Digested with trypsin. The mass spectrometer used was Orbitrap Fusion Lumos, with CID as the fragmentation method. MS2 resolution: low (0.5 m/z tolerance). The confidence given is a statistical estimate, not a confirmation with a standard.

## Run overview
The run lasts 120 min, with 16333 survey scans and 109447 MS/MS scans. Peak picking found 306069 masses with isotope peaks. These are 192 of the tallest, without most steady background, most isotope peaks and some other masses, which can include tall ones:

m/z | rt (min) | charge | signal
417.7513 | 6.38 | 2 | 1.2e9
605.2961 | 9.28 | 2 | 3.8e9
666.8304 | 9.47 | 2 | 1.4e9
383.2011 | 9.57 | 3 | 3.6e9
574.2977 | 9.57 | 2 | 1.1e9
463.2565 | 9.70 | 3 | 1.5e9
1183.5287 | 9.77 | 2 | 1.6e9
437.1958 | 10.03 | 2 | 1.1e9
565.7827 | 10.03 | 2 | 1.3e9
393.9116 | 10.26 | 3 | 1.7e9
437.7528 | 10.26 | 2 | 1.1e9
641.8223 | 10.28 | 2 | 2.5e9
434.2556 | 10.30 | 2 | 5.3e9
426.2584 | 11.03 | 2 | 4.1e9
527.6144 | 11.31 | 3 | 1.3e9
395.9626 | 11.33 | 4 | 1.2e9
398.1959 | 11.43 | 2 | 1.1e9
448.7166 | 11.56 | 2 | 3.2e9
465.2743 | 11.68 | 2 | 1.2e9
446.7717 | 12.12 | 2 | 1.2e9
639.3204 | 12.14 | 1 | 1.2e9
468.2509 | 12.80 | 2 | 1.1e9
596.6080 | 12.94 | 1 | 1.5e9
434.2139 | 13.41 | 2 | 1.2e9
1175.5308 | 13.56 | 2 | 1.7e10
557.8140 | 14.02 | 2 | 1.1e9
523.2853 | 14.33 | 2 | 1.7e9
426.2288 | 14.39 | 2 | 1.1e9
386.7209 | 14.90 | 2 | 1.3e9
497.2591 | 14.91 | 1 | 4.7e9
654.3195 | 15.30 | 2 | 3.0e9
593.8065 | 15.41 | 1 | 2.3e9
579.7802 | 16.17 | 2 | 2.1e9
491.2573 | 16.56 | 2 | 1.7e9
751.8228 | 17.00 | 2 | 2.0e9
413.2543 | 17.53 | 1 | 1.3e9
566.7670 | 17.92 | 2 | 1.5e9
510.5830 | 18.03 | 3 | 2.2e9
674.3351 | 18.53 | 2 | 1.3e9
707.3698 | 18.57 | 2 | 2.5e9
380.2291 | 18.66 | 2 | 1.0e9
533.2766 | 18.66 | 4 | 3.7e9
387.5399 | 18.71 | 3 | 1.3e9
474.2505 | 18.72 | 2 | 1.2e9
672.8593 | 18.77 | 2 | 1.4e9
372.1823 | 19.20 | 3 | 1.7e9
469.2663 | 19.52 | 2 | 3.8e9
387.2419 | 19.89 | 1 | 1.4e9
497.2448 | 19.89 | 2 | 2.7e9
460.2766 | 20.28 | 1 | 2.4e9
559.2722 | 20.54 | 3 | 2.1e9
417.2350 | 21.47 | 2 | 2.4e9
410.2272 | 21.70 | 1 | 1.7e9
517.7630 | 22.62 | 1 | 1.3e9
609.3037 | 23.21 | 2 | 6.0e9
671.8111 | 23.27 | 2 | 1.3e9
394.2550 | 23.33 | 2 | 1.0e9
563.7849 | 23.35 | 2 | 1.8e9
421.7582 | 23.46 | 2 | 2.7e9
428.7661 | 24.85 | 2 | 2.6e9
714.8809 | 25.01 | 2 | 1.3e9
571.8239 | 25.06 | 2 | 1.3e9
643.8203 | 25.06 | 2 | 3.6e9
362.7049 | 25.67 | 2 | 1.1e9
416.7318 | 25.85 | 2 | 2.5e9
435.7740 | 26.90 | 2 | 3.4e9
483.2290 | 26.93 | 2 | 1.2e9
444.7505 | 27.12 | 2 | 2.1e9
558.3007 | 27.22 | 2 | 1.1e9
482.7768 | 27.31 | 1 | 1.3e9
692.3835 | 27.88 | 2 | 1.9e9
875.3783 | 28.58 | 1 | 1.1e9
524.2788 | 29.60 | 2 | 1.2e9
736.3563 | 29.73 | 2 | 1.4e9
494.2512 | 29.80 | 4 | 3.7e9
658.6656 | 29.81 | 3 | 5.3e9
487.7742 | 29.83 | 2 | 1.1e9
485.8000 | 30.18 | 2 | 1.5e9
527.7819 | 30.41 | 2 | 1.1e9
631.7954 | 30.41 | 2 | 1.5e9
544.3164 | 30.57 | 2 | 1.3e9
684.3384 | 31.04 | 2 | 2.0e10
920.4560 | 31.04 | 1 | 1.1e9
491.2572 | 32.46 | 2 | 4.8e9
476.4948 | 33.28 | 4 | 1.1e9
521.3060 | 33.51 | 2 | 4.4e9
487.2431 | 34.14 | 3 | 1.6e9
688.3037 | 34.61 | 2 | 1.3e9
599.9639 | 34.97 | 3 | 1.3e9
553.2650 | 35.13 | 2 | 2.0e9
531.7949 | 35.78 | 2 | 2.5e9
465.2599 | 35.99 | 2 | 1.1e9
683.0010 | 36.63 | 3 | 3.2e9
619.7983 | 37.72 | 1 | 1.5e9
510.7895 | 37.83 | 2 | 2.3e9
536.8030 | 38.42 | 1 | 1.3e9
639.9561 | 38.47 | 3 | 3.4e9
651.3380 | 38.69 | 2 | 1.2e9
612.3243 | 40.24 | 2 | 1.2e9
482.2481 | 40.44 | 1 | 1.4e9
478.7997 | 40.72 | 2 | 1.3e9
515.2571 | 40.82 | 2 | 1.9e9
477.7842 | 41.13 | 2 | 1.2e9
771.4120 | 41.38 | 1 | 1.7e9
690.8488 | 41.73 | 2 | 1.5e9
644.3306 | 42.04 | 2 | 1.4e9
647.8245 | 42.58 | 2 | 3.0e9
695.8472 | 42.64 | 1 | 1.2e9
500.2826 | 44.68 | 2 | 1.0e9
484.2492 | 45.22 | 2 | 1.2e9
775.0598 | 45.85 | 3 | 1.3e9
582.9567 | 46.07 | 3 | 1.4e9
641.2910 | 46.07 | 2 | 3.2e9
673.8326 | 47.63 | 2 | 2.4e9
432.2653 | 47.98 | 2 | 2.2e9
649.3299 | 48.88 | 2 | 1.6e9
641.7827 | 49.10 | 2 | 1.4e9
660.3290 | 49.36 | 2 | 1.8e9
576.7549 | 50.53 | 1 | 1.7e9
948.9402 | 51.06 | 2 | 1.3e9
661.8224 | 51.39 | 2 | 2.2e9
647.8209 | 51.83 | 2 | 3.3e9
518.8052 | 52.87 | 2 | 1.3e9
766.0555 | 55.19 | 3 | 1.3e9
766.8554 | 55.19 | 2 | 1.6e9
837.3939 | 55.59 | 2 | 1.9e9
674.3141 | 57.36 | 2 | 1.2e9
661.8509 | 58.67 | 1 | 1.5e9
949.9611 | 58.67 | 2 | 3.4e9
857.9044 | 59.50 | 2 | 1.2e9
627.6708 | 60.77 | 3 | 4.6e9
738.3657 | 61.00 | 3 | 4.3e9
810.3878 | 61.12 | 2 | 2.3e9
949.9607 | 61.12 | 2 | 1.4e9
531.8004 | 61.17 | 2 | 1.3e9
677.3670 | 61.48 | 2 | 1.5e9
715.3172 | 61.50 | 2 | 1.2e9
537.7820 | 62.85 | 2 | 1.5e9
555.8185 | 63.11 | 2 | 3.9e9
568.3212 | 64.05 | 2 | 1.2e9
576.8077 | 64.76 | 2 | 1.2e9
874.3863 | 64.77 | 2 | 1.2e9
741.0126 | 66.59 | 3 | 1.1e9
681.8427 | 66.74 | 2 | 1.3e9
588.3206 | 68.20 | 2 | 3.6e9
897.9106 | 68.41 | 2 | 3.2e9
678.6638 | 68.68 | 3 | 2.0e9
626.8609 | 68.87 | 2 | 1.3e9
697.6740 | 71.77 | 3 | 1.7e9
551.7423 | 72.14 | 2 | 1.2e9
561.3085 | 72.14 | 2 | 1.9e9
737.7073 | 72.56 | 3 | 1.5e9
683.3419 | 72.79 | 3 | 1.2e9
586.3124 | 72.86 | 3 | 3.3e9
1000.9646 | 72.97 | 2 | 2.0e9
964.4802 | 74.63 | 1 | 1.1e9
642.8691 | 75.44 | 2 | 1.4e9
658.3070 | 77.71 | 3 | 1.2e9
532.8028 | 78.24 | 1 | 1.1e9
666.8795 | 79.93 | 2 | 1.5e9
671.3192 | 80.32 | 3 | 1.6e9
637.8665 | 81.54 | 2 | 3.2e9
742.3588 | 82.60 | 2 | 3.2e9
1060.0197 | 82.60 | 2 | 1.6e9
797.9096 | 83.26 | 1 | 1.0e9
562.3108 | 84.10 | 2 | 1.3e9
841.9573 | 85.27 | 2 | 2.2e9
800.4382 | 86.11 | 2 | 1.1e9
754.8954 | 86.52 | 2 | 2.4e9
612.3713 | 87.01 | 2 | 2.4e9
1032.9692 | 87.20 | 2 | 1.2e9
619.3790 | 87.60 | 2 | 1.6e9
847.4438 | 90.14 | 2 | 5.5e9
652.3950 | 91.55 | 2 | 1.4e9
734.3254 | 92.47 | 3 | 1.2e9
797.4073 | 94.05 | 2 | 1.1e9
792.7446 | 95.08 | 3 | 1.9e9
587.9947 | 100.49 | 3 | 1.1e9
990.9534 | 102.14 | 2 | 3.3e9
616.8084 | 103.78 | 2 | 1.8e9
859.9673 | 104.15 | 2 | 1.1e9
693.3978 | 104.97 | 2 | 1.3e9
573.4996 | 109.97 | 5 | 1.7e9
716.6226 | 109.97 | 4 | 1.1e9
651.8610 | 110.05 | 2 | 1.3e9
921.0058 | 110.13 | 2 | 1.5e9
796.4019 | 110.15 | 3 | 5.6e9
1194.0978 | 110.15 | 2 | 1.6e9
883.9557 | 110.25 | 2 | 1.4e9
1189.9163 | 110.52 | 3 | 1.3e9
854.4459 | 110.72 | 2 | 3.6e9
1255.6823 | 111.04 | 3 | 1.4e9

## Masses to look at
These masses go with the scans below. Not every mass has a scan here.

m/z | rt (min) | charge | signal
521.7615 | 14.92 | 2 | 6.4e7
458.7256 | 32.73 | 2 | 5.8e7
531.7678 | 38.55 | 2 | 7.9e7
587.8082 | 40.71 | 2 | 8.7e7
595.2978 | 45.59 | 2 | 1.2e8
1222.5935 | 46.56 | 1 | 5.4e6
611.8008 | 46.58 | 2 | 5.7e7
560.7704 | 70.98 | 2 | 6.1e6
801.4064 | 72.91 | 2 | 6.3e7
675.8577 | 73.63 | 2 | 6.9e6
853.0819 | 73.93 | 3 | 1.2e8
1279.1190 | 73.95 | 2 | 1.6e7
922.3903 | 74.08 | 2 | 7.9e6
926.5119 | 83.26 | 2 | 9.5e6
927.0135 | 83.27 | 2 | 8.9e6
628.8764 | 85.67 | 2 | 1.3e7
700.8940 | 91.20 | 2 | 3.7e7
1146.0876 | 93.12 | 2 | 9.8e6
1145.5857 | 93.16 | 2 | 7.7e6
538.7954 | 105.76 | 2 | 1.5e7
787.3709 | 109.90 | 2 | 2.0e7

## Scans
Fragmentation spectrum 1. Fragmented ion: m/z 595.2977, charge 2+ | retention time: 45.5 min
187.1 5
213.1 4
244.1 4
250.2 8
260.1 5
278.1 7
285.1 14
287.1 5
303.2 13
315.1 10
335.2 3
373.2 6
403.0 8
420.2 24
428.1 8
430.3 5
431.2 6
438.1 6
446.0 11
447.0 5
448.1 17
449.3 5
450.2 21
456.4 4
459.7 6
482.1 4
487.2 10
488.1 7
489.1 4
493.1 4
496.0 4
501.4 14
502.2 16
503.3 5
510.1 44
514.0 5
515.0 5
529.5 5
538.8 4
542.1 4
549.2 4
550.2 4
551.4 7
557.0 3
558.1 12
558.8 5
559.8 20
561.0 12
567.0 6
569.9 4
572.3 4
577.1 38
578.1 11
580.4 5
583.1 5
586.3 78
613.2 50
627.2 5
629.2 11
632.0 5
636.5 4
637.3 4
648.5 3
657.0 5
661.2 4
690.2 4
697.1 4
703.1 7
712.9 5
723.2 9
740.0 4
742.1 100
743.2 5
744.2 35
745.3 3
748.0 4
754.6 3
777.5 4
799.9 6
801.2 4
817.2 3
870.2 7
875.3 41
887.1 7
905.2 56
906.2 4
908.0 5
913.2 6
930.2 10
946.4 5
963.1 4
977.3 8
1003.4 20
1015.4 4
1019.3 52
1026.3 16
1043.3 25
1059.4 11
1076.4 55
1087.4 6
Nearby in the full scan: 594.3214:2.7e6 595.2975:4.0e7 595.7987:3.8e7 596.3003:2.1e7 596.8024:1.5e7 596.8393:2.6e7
Top hit: GEGAMDAANILK
Probability: 0.99
Peak identities: 260.1 [y2] | 373.2 [y3] | 487.2 [y4] | 629.2 [y6] | 744.2 [y7] | 875.3 [y8] | 946.4 [y9] | 1003.4 [y10] | 502.2 [y10++] | 446.0 [b5] | 632.0 [b7] | 703.1 [b8] | 817.2 [b9] | 930.2 [b10] | 1043.3 [b11] | 428.1 [b5-H2O] | 913.2 [b10-NH3] | 1026.3 [b11-NH3] | 287.1 [a4] | 315.1 [y6++ or b4] | 586.3 [precursor-H2O++] | 745.3 [y7 iso1]

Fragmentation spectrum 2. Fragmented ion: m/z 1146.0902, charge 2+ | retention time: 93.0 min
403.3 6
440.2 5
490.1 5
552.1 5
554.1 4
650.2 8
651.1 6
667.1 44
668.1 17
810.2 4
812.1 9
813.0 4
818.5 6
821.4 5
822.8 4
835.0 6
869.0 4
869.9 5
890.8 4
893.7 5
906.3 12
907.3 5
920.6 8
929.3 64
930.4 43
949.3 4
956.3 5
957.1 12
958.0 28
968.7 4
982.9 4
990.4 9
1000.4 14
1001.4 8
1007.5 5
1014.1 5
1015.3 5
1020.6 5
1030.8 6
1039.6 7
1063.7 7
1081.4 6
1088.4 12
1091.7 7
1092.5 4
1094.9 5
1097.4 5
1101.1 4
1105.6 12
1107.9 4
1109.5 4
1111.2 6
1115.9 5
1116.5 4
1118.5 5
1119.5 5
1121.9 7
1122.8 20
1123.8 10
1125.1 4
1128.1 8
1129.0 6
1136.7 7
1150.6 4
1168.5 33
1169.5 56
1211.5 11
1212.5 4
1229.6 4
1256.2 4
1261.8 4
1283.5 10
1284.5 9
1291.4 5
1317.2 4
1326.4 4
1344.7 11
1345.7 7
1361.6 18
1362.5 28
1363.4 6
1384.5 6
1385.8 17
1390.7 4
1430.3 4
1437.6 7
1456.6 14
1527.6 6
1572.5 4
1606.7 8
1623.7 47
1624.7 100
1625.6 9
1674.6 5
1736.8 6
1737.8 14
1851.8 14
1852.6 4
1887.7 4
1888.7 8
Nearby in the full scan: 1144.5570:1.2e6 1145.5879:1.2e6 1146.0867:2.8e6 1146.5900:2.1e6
Top hit: DPNLNLPAATDPAAPSGATIIDR isolated at M+1
Probability: 0.75
Alternatives: DPNLN(+0.98)LPAATDPAAPSGATIIDR, 0.20
A deamidated peptide is hard to tell from a heavier isotope of the unmodified one.
Peak identities (top candidate): 929.3 [y9] | 1000.4 [y10] | 1168.5 [y12] | 1283.5 [y13] | 1384.5 [y14] | 1623.7 [y17] | 812.1 [y17++] | 1736.8 [y18] | 1088.4 [y22++] | 440.2 [b4] | 554.1 [b5] | 667.1 [b6] | 906.3 [b9] | 1007.5 [b10] | 1361.6 [b14] | 1887.7 [b20] | 1150.6 [y12-H2O] | 1437.6 [y15-H2O] | 1606.7 [y17-NH3] | 650.2 [b6-NH3] | 990.4 [b10-NH3] | 1527.6 [b16-H2O] | 668.1 [b6 iso1] | 907.3 [b9 iso1] | 930.4 [y9 iso1] | 1001.4 [y10 iso1] | 1284.5 [y13 iso1]

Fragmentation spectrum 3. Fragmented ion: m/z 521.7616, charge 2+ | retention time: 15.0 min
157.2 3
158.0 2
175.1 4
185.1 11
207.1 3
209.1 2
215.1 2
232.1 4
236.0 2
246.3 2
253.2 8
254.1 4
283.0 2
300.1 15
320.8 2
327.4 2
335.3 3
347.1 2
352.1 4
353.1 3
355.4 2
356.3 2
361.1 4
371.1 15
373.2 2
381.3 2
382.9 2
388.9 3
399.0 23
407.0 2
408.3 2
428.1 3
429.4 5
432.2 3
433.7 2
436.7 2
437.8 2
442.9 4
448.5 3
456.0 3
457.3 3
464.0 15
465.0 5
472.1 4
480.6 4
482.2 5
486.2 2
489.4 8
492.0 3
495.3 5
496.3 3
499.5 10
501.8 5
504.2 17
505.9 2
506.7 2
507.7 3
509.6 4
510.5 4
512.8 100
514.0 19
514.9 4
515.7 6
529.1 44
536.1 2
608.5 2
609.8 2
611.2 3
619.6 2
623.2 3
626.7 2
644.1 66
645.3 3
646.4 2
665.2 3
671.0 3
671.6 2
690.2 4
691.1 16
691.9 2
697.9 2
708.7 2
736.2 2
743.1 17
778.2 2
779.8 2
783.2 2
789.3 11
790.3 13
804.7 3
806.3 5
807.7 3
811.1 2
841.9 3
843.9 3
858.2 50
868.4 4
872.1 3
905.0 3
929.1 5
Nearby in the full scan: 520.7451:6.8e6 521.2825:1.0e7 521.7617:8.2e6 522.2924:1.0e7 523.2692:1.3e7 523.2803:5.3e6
Top hit: LADVDPAEGR
Probability: 0.99
Peak identities: 361.1 [y3] | 432.2 [y4] | 529.1 [y5] | 644.1 [y6] | 743.1 [y7] | 858.2 [y8] | 929.1 [y9] | 185.1 [b2] | 300.1 [b3] | 399.0 [b4] | 371.1 [a4] | 512.8 [precursor-H2O++]

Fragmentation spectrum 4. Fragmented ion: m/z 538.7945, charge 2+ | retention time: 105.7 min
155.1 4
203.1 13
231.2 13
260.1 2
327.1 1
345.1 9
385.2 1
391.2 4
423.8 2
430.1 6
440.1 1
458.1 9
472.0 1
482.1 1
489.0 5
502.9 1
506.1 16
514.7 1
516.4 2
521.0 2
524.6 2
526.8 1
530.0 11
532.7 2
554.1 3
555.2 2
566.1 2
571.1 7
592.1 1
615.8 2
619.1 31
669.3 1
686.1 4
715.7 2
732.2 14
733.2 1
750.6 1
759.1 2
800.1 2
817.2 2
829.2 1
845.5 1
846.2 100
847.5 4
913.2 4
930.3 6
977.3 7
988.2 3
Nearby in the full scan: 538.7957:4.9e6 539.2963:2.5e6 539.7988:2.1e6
Top hit: VMNLLDMLK
Probability: 0.99
Peak identities: 391.2 [y3] | 506.1 [y4] | 619.1 [y5] | 732.2 [y6] | 846.2 [y7] | 423.8 [y7++] | 977.3 [y8] | 345.1 [b3] | 458.1 [b4] | 571.1 [b5] | 686.1 [b6] | 930.3 [b8] | 554.1 [b5-NH3] | 800.1 [b7-NH3] | 913.2 [b8-NH3] | 203.1 [a2] | 430.1 [a4] | 733.2 [y6 iso1]

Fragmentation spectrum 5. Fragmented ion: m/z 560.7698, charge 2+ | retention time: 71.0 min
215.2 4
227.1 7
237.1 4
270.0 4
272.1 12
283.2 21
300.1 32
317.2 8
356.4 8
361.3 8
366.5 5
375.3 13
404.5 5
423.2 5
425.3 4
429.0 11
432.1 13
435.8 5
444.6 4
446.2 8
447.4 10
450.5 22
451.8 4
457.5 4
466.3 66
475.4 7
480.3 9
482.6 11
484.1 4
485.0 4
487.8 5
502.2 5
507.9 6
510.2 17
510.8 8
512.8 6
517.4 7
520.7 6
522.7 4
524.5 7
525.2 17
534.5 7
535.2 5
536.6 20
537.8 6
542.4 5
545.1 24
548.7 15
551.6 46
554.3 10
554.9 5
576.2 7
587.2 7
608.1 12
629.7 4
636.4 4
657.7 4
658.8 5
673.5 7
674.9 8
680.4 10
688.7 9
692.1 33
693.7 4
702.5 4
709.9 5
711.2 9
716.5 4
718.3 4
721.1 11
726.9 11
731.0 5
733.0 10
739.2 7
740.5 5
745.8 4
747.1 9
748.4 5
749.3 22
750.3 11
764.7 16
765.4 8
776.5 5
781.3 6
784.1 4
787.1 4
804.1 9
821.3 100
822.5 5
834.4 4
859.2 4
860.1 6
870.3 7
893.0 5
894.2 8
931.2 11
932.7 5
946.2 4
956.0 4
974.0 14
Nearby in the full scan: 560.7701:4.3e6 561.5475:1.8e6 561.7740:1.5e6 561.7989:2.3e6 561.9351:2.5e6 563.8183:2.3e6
Top hit: AC(+125.05)EFLDGIK
Probability: 0.99
Peak identities: 432.1 [y4] | 545.1 [y5] | 692.1 [y6] | 821.3 [y7] | 525.2 [y8++] | 300.1 [b2] | 429.0 [b3] | 804.1 [b6] | 272.1 [a2] | 551.6 [precursor-H2O++]

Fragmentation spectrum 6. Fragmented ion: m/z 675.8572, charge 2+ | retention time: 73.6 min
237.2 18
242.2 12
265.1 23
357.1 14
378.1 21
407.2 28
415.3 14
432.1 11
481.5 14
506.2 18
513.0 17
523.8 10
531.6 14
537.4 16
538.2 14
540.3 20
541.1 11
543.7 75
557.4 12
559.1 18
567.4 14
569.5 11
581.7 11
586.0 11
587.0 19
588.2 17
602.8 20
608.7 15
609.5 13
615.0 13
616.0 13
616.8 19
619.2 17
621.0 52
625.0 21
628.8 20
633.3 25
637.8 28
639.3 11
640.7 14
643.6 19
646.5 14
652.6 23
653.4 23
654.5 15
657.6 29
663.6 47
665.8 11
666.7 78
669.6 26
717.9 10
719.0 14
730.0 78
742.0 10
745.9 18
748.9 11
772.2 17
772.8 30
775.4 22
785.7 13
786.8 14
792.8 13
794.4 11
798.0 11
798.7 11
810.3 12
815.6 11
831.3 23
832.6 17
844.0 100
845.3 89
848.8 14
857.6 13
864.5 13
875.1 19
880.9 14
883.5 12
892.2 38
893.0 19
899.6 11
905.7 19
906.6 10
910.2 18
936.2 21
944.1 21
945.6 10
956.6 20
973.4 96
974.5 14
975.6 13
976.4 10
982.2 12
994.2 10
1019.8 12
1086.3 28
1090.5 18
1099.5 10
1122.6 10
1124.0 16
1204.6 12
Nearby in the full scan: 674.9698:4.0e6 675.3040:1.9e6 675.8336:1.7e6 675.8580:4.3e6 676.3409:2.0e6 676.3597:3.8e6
Top hit: TYLQDPIITMR
Probability: 0.99
Peak identities: 407.2 [y3] | 633.3 [y5] | 730.0 [y6] | 845.3 [y7] | 973.4 [y8] | 1086.3 [y9] | 543.7 [y9++] | 265.1 [b2] | 378.1 [b3] | 506.2 [b4] | 621.0 [b5] | 831.3 [b7] | 666.7 [precursor-H2O++] | 974.5 [y8 iso1]

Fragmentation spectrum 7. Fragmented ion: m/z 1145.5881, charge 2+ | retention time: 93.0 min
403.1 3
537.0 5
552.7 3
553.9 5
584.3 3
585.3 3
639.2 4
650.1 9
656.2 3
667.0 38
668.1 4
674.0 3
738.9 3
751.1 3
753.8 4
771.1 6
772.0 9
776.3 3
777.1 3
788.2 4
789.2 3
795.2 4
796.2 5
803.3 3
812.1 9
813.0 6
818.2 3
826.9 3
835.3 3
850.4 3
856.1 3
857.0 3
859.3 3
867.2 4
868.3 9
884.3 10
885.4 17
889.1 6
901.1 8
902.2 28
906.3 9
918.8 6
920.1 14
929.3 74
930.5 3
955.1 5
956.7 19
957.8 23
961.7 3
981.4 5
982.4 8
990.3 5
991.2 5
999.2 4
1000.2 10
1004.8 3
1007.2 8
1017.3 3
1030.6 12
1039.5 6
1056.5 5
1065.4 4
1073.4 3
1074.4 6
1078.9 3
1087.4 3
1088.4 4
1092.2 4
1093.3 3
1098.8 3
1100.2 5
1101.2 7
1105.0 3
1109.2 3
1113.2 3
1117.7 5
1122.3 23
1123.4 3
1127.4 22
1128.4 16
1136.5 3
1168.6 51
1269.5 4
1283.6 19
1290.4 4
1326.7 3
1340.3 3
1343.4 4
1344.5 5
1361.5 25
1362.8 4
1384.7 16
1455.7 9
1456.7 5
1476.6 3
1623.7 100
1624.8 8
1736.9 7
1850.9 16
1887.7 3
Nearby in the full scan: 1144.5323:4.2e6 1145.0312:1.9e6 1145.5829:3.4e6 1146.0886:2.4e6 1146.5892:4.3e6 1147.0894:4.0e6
Top hit: DPNLNLPAATDPAAPSGATIIDR
Probability: 0.99
Peak identities: 403.1 [y3] | 929.3 [y9] | 1000.2 [y10] | 1168.6 [y12] | 1283.6 [y13] | 1384.7 [y14] | 1455.7 [y15] | 1623.7 [y17] | 1736.9 [y18] | 1850.9 [y19] | 667.0 [b6] | 835.3 [b8] | 906.3 [b9] | 1007.2 [b10] | 1122.3 [b11] | 1290.4 [b13] | 1361.5 [b14] | 1887.7 [b20] | 1030.6 [y21-H2O++] | 537.0 [b5-NH3] | 650.1 [b6-NH3] | 818.2 [b8-NH3] | 990.3 [b10-NH3] | 1343.4 [b14-H2O] | 1344.5 [b14-NH3] | 639.2 [a6] | 982.4 [y10-H2O or y20++] | 668.1 [b6 iso1] | 930.5 [y9 iso1] | 1123.4 [b11 iso1] | 1456.7 [y15 iso1] | 1624.8 [y17 iso1]

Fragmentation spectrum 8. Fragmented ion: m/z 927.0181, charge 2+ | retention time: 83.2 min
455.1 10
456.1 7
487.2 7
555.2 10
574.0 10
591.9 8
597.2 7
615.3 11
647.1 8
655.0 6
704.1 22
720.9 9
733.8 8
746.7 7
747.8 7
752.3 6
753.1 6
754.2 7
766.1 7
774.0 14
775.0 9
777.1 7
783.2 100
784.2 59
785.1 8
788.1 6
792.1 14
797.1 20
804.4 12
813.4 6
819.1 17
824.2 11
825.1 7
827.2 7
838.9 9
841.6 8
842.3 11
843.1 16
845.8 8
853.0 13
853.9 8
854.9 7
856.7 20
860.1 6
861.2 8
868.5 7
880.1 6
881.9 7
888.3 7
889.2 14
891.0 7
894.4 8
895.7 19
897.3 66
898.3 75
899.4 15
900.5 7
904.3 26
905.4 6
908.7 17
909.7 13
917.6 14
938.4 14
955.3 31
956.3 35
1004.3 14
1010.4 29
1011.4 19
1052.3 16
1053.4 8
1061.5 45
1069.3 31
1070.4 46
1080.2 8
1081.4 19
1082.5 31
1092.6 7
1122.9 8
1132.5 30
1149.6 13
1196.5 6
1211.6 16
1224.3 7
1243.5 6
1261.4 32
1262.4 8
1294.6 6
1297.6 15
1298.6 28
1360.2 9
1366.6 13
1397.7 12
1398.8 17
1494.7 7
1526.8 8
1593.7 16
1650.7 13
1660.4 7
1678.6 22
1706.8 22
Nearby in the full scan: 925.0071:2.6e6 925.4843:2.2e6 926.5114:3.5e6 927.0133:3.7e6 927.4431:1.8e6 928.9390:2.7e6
Top hit: AVGVEVSEALN(+0.98)PAQQVIK
Probability: 0.90
Peak identities: 487.2 [y4] | 615.3 [y5] | 783.2 [y7] | 898.3 [y8] | 1011.4 [y9] | 1082.5 [y10] | 1211.6 [y11] | 1298.6 [y12] | 1397.7 [y13] | 1526.8 [y14] | 813.4 [y15++] | 456.1 [b5] | 555.2 [b6] | 842.3 [b9] | 955.3 [b10] | 1070.4 [b11] | 1366.6 [b14] | 1494.7 [b15] | 1593.7 [b16] | 1706.8 [b17] | 1052.3 [b11-H2O] | 784.2 [y7 iso1] | 899.4 [y8 iso1]

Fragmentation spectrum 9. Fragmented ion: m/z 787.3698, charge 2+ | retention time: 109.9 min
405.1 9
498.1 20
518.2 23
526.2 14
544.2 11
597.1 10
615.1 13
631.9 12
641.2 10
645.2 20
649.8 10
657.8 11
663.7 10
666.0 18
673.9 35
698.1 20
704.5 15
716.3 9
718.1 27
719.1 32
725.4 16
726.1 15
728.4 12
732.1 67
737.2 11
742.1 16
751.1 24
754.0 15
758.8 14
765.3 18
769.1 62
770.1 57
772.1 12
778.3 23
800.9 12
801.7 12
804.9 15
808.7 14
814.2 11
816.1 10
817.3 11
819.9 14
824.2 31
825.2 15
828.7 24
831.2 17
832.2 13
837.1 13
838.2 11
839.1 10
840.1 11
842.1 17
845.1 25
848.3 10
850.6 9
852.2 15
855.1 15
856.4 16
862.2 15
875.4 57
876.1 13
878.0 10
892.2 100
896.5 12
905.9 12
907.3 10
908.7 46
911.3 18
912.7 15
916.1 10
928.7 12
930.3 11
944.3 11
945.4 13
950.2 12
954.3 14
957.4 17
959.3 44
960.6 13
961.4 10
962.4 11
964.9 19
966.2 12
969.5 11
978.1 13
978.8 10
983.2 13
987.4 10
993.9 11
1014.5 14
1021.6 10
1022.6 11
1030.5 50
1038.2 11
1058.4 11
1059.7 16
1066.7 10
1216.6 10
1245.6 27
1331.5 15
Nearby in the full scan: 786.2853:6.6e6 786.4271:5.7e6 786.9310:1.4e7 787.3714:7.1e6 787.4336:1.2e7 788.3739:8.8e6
Top hit: EIDWANLSFGYMK
Probability: 0.99
Peak identities: 498.1 [y4] | 645.2 [y5] | 732.1 [y6] | 845.1 [y7] | 959.3 [y8] | 1030.5 [y9] | 1216.6 [y10] | 1331.5 [y11] | 544.2 [b4] | 615.1 [b5] | 526.2 [b4-H2O] | 597.1 [b5-H2O] | 824.2 [b7-H2O] | 911.3 [b8-H2O] | 1058.4 [b9-H2O] | 778.3 [precursor-H2O++] | 825.2 [b7-H2O iso1]

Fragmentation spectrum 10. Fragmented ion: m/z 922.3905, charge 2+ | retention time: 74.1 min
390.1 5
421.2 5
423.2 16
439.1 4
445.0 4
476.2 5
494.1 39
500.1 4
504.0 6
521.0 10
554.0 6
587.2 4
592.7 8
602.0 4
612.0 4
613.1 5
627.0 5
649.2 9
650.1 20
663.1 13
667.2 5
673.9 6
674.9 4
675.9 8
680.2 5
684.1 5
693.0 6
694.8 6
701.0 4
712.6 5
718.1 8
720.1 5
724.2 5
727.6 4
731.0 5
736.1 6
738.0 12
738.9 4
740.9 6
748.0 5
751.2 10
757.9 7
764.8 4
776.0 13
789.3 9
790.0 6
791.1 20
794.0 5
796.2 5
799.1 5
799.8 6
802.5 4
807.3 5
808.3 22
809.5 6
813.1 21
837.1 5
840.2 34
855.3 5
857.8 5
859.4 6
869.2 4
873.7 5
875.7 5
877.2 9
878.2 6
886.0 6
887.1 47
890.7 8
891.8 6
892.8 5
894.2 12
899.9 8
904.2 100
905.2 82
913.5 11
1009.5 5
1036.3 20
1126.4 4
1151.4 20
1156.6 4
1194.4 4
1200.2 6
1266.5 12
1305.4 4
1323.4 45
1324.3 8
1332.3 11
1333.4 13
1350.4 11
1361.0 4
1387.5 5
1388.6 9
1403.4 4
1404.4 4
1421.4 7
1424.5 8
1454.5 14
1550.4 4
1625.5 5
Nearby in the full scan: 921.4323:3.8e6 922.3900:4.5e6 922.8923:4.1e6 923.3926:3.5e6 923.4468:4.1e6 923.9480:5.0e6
Top hit: AFGNMGDDC(+125.05)GTGVAFTR
Probability: 0.99
Peak identities: 423.2 [y3] | 494.1 [y4] | 650.1 [y6] | 751.2 [y7] | 1151.4 [y10] | 1266.5 [y11] | 1323.4 [y12] | 1454.5 [y13] | 1625.5 [y15] | 813.1 [y15++] | 887.1 [y16++] | 390.1 [b4] | 521.0 [b5] | 693.0 [b7] | 1194.4 [b11] | 1350.4 [b13] | 1421.4 [b14] | 476.2 [y4-H2O] | 1305.4 [y12-H2O] | 504.0 [b5-NH3] | 791.1 [b8-NH3] | 1332.3 [b13-H2O] | 1333.4 [b13-NH3] | 1403.4 [b14-H2O] | 808.3 [y8 or b8] | 1036.3 [y9 or b9] | 913.5 [precursor-H2O++] | 1324.3 [y12 iso1]

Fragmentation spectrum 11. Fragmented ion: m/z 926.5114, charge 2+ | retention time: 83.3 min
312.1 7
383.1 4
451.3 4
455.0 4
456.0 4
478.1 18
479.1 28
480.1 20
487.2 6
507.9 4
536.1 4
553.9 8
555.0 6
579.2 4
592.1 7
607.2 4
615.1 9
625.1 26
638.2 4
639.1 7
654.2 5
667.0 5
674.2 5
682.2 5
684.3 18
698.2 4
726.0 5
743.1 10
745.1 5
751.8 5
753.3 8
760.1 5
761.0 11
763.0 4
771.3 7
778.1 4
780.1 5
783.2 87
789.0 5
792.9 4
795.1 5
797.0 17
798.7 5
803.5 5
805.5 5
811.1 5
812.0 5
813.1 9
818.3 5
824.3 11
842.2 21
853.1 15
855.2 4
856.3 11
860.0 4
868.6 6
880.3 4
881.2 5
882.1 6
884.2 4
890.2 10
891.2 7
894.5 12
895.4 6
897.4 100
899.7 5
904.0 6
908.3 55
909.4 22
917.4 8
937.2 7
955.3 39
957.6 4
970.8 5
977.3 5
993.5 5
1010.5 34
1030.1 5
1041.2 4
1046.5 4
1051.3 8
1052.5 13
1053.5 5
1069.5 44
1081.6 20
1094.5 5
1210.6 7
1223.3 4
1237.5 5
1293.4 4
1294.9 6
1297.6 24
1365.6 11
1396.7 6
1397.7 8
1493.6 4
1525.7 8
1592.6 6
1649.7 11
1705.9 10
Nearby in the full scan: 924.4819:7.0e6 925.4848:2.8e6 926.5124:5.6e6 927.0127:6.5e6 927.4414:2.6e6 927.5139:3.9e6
Relative to scan 8, this peptide measures about 1.01 Da lighter. Shared peaks include scan 8's b5, b9, b10, y4, y5, y7 and y15++.
Top hit: AVGVEVSEALNPAQQVIK
Probability: 0.99
Peak identities: 487.2 [y4] | 615.1 [y5] | 783.2 [y7] | 897.4 [y8] | 1010.5 [y9] | 1081.6 [y10] | 1210.6 [y11] | 1297.6 [y12] | 1396.7 [y13] | 1525.7 [y14] | 813.1 [y15++] | 456.0 [b5] | 771.3 [b8] | 842.2 [b9] | 955.3 [b10] | 1069.5 [b11] | 1237.5 [b13] | 1365.6 [b14] | 1493.6 [b15] | 1592.6 [b16] | 1705.9 [b17] | 993.5 [y9-NH3] | 753.3 [b8-H2O] | 824.3 [b9-H2O] | 1051.3 [b11-H2O] | 1052.5 [b11-NH3] | 743.1 [a8] | 917.4 [precursor-H2O++] | 1053.5 [b11-NH3 iso1]

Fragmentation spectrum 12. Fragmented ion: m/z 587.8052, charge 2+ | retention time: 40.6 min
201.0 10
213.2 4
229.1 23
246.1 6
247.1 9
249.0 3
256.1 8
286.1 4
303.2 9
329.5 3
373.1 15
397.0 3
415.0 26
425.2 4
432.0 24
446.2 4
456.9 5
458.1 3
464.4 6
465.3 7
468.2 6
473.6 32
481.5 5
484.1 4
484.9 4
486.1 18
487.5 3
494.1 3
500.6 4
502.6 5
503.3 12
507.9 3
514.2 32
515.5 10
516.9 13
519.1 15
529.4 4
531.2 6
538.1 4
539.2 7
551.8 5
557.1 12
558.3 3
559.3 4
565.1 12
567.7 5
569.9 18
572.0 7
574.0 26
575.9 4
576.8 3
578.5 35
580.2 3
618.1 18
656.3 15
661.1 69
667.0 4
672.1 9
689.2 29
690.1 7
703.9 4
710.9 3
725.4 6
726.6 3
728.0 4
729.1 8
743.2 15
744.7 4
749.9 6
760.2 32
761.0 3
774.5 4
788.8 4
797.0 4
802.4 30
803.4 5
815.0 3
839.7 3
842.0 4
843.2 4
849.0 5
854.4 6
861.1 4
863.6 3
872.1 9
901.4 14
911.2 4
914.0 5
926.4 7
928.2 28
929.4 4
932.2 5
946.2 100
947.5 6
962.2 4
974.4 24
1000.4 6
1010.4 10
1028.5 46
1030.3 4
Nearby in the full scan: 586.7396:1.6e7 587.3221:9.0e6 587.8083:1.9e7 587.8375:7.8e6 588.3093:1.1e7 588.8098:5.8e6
Top hit: VEWVSAAEGVK
Probability: 0.90
Peak identities: 246.1 [y2] | 303.2 [y3] | 432.0 [y4] | 503.3 [y5] | 574.0 [y6] | 661.1 [y7] | 760.2 [y8] | 946.2 [y9] | 473.6 [y9++] | 415.0 [b3] | 514.2 [b4] | 672.1 [b6] | 743.2 [b7] | 872.1 [b8] | 1028.5 [b10] | 557.1 [y6-NH3] | 397.0 [b3-H2O] | 911.2 [b9-H2O] | 1010.4 [b10-H2O] | 201.0 [a2] | 229.1 [b2 or y2-NH3] | 486.1 [a4 or y5-NH3] | 578.5 [precursor-H2O++] | 558.3 [y6-NH3 iso1] | 761.0 [y8 iso1]

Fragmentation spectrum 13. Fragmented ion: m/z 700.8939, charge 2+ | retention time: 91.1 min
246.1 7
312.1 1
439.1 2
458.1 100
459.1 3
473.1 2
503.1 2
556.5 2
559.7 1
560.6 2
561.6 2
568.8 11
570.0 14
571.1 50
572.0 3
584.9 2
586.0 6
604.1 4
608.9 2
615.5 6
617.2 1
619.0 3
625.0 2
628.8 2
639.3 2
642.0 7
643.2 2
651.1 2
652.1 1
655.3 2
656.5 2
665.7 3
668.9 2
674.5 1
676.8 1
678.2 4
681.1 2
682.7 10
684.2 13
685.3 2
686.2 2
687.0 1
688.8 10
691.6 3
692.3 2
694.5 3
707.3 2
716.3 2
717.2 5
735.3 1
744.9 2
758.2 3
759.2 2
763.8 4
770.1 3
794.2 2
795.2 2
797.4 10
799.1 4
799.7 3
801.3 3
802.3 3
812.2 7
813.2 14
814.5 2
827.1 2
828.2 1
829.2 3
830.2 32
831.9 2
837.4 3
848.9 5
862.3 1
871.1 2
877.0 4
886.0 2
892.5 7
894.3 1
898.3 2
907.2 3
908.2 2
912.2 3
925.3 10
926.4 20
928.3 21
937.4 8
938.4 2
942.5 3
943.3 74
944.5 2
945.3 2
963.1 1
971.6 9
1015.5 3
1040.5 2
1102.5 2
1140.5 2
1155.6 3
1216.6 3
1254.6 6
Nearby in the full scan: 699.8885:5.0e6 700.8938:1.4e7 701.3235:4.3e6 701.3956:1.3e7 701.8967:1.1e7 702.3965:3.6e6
Top hit: ALNSSMLLLPDVK
Probability: 0.99
Peak identities: 246.1 [y2] | 458.1 [y4] | 571.1 [y5] | 684.2 [y6] | 797.4 [y7] | 928.3 [y8] | 1015.5 [y9] | 1216.6 [y11] | 604.1 [b6] | 717.2 [b7] | 830.2 [b8] | 943.3 [b9] | 1155.6 [b11] | 1254.6 [b12] | 586.0 [b6-H2O] | 812.2 [b8-H2O] | 813.2 [b8-NH3] | 925.3 [b9-H2O] | 926.4 [b9-NH3] | 459.1 [y4 iso1] | 572.0 [y5 iso1] | 685.3 [y6 iso1]

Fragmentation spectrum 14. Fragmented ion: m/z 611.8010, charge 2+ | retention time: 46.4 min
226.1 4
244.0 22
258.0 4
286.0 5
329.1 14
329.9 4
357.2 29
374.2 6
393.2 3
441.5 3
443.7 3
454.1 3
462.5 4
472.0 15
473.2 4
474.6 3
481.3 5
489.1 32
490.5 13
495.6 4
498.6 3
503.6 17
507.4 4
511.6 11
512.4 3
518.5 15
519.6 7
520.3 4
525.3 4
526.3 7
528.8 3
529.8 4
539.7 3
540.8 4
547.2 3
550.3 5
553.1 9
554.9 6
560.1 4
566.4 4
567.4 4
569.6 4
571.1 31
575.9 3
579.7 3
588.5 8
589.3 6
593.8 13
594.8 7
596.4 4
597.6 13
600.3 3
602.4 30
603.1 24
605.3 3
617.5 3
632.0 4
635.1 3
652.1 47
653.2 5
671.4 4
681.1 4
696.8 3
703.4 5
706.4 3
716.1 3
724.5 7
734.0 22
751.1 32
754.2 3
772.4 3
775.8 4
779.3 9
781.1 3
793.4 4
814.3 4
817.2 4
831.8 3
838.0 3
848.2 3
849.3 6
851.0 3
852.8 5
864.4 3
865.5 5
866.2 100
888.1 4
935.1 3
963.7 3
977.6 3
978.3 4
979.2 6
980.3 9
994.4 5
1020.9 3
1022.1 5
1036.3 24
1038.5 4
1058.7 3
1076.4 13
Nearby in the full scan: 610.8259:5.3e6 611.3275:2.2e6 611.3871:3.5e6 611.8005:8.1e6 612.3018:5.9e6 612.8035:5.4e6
Top hit: DAGLDVYN(+0.98)QVK
Probability: 0.95
Peak identities: 374.2 [y3] | 489.1 [y4] | 652.1 [y5] | 751.1 [y6] | 866.2 [y7] | 490.5 [y8++] | 1036.3 [y9] | 518.5 [y9++] | 244.0 [b3] | 472.0 [b5] | 571.1 [b6] | 734.0 [b7] | 1076.4 [b10] | 553.1 [b6-H2O] | 716.1 [b7-H2O] | 329.1 [a4] | 357.2 [b4 or y3-NH3] | 602.4 [precursor-H2O++] | 653.2 [y5 iso1]

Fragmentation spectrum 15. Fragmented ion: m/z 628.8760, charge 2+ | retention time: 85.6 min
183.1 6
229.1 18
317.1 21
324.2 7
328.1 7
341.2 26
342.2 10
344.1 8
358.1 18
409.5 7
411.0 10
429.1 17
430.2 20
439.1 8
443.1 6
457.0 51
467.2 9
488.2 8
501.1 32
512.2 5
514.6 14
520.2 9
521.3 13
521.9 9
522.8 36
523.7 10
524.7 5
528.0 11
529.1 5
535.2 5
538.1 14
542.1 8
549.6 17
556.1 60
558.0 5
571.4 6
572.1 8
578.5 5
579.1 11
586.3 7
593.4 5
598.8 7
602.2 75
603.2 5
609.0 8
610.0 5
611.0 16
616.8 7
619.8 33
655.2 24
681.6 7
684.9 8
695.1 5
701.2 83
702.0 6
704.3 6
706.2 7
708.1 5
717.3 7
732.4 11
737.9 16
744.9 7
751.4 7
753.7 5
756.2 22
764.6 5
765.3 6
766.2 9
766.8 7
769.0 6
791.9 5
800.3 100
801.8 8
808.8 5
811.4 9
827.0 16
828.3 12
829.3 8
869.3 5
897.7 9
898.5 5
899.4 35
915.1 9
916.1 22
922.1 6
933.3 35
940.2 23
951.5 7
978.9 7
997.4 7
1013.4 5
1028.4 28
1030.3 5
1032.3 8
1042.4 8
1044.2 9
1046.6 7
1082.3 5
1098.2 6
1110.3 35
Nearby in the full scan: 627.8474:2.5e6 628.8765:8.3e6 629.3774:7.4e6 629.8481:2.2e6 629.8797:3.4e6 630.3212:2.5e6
Top hit: LDEVVVTALGIK
Probability: 0.50
Alternatives: IDEVVVTAIGIK, 0.50
I/L variants: identical fragment masses.
Peak identities (top candidate): 317.1 [y3] | 430.2 [y4] | 501.1 [y5] | 602.2 [y6] | 701.2 [y7] | 800.3 [y8] | 899.4 [y9] | 1028.4 [y10] | 514.6 [y10++] | 572.1 [y11++] | 457.0 [b4] | 556.1 [b5] | 655.2 [b6] | 756.2 [b7] | 940.2 [b9] | 997.4 [b10] | 1110.3 [b11] | 439.1 [b4-H2O] | 538.1 [b5-H2O] | 528.0 [a5] | 619.8 [precursor-H2O++] | 603.2 [y6 iso1] | 702.0 [y7 iso1]

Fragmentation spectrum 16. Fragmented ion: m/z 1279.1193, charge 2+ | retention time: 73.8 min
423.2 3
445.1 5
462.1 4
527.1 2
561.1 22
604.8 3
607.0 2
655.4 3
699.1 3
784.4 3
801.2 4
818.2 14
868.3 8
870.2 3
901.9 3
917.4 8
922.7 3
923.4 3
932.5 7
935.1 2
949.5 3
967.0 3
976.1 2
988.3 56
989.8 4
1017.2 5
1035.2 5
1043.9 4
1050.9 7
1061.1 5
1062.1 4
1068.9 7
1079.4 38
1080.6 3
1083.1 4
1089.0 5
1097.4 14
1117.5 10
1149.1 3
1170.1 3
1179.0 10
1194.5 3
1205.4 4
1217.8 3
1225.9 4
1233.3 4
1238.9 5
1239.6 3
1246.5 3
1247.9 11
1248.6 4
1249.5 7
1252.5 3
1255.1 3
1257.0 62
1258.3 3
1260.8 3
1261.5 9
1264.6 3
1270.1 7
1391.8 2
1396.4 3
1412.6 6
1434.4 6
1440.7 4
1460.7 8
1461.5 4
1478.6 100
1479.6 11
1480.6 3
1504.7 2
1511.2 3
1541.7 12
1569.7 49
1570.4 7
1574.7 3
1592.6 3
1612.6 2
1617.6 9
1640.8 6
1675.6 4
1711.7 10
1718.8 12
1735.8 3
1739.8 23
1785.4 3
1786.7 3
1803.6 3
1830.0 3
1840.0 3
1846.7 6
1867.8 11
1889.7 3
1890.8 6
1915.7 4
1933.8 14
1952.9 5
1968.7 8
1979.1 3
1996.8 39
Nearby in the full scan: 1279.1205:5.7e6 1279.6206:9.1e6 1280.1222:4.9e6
Top hit: SLYGWSQTRPTYEAVQEVTGER
Probability: 0.99
Peak identities: 462.1 [y4] | 561.1 [y5] | 818.2 [y7] | 917.4 [y8] | 988.3 [y9] | 1117.5 [y10] | 1478.6 [y13] | 1735.8 [y15] | 868.3 [y15++] | 932.5 [y16++] | 1068.9 [y18++] | 1097.4 [y19++] | 1179.0 [y20++] | 923.4 [b8] | 1079.4 [b9] | 1440.7 [b12] | 1569.7 [b13] | 1739.8 [b15] | 1867.8 [b16] | 1996.8 [b17] | 445.1 [y4-NH3] | 801.2 [y7-NH3] | 1460.7 [y13-H2O] | 1617.6 [y14-NH3] | 1718.8 [y15-NH3] | 1933.8 [y17-NH3] | 1412.6 [a12] | 1541.7 [a13] | 1711.7 [a15] | 1270.1 [precursor-H2O++] | 1461.5 [y13-H2O iso1] | 1479.6 [y13 iso1]

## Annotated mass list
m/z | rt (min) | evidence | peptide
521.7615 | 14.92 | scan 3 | LADVDPAEGR
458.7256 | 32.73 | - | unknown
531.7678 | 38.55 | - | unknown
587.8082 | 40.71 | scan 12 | VEWVSAAEGVK
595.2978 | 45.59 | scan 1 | GEGAMDAANILK
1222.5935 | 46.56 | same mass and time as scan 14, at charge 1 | DAGLDVYN(+0.98)QVK
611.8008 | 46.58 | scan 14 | DAGLDVYN(+0.98)QVK
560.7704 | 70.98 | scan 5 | AC(+125.05)EFLDGIK
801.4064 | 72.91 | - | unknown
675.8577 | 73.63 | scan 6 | TYLQDPIITMR
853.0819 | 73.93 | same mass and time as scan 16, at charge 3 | SLYGWSQTRPTYEAVQEVTGER
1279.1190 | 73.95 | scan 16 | SLYGWSQTRPTYEAVQEVTGER
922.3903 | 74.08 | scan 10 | AFGNMGDDC(+125.05)GTGVAFTR
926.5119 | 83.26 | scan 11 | AVGVEVSEALNPAQQVIK
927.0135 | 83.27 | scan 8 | AVGVEVSEALN(+0.98)PAQQVIK
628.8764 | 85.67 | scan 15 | LDEVVVTALGIK (I or L uncertain)
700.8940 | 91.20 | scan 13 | ALNSSMLLLPDVK
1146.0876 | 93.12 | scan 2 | DPNLNLPAATDPAAPSGATIIDR isolated at M+1 (uncertain)
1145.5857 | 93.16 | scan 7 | DPNLNLPAATDPAAPSGATIIDR
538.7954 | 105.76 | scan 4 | VMNLLDMLK
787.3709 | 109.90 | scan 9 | EIDWANLSFGYMK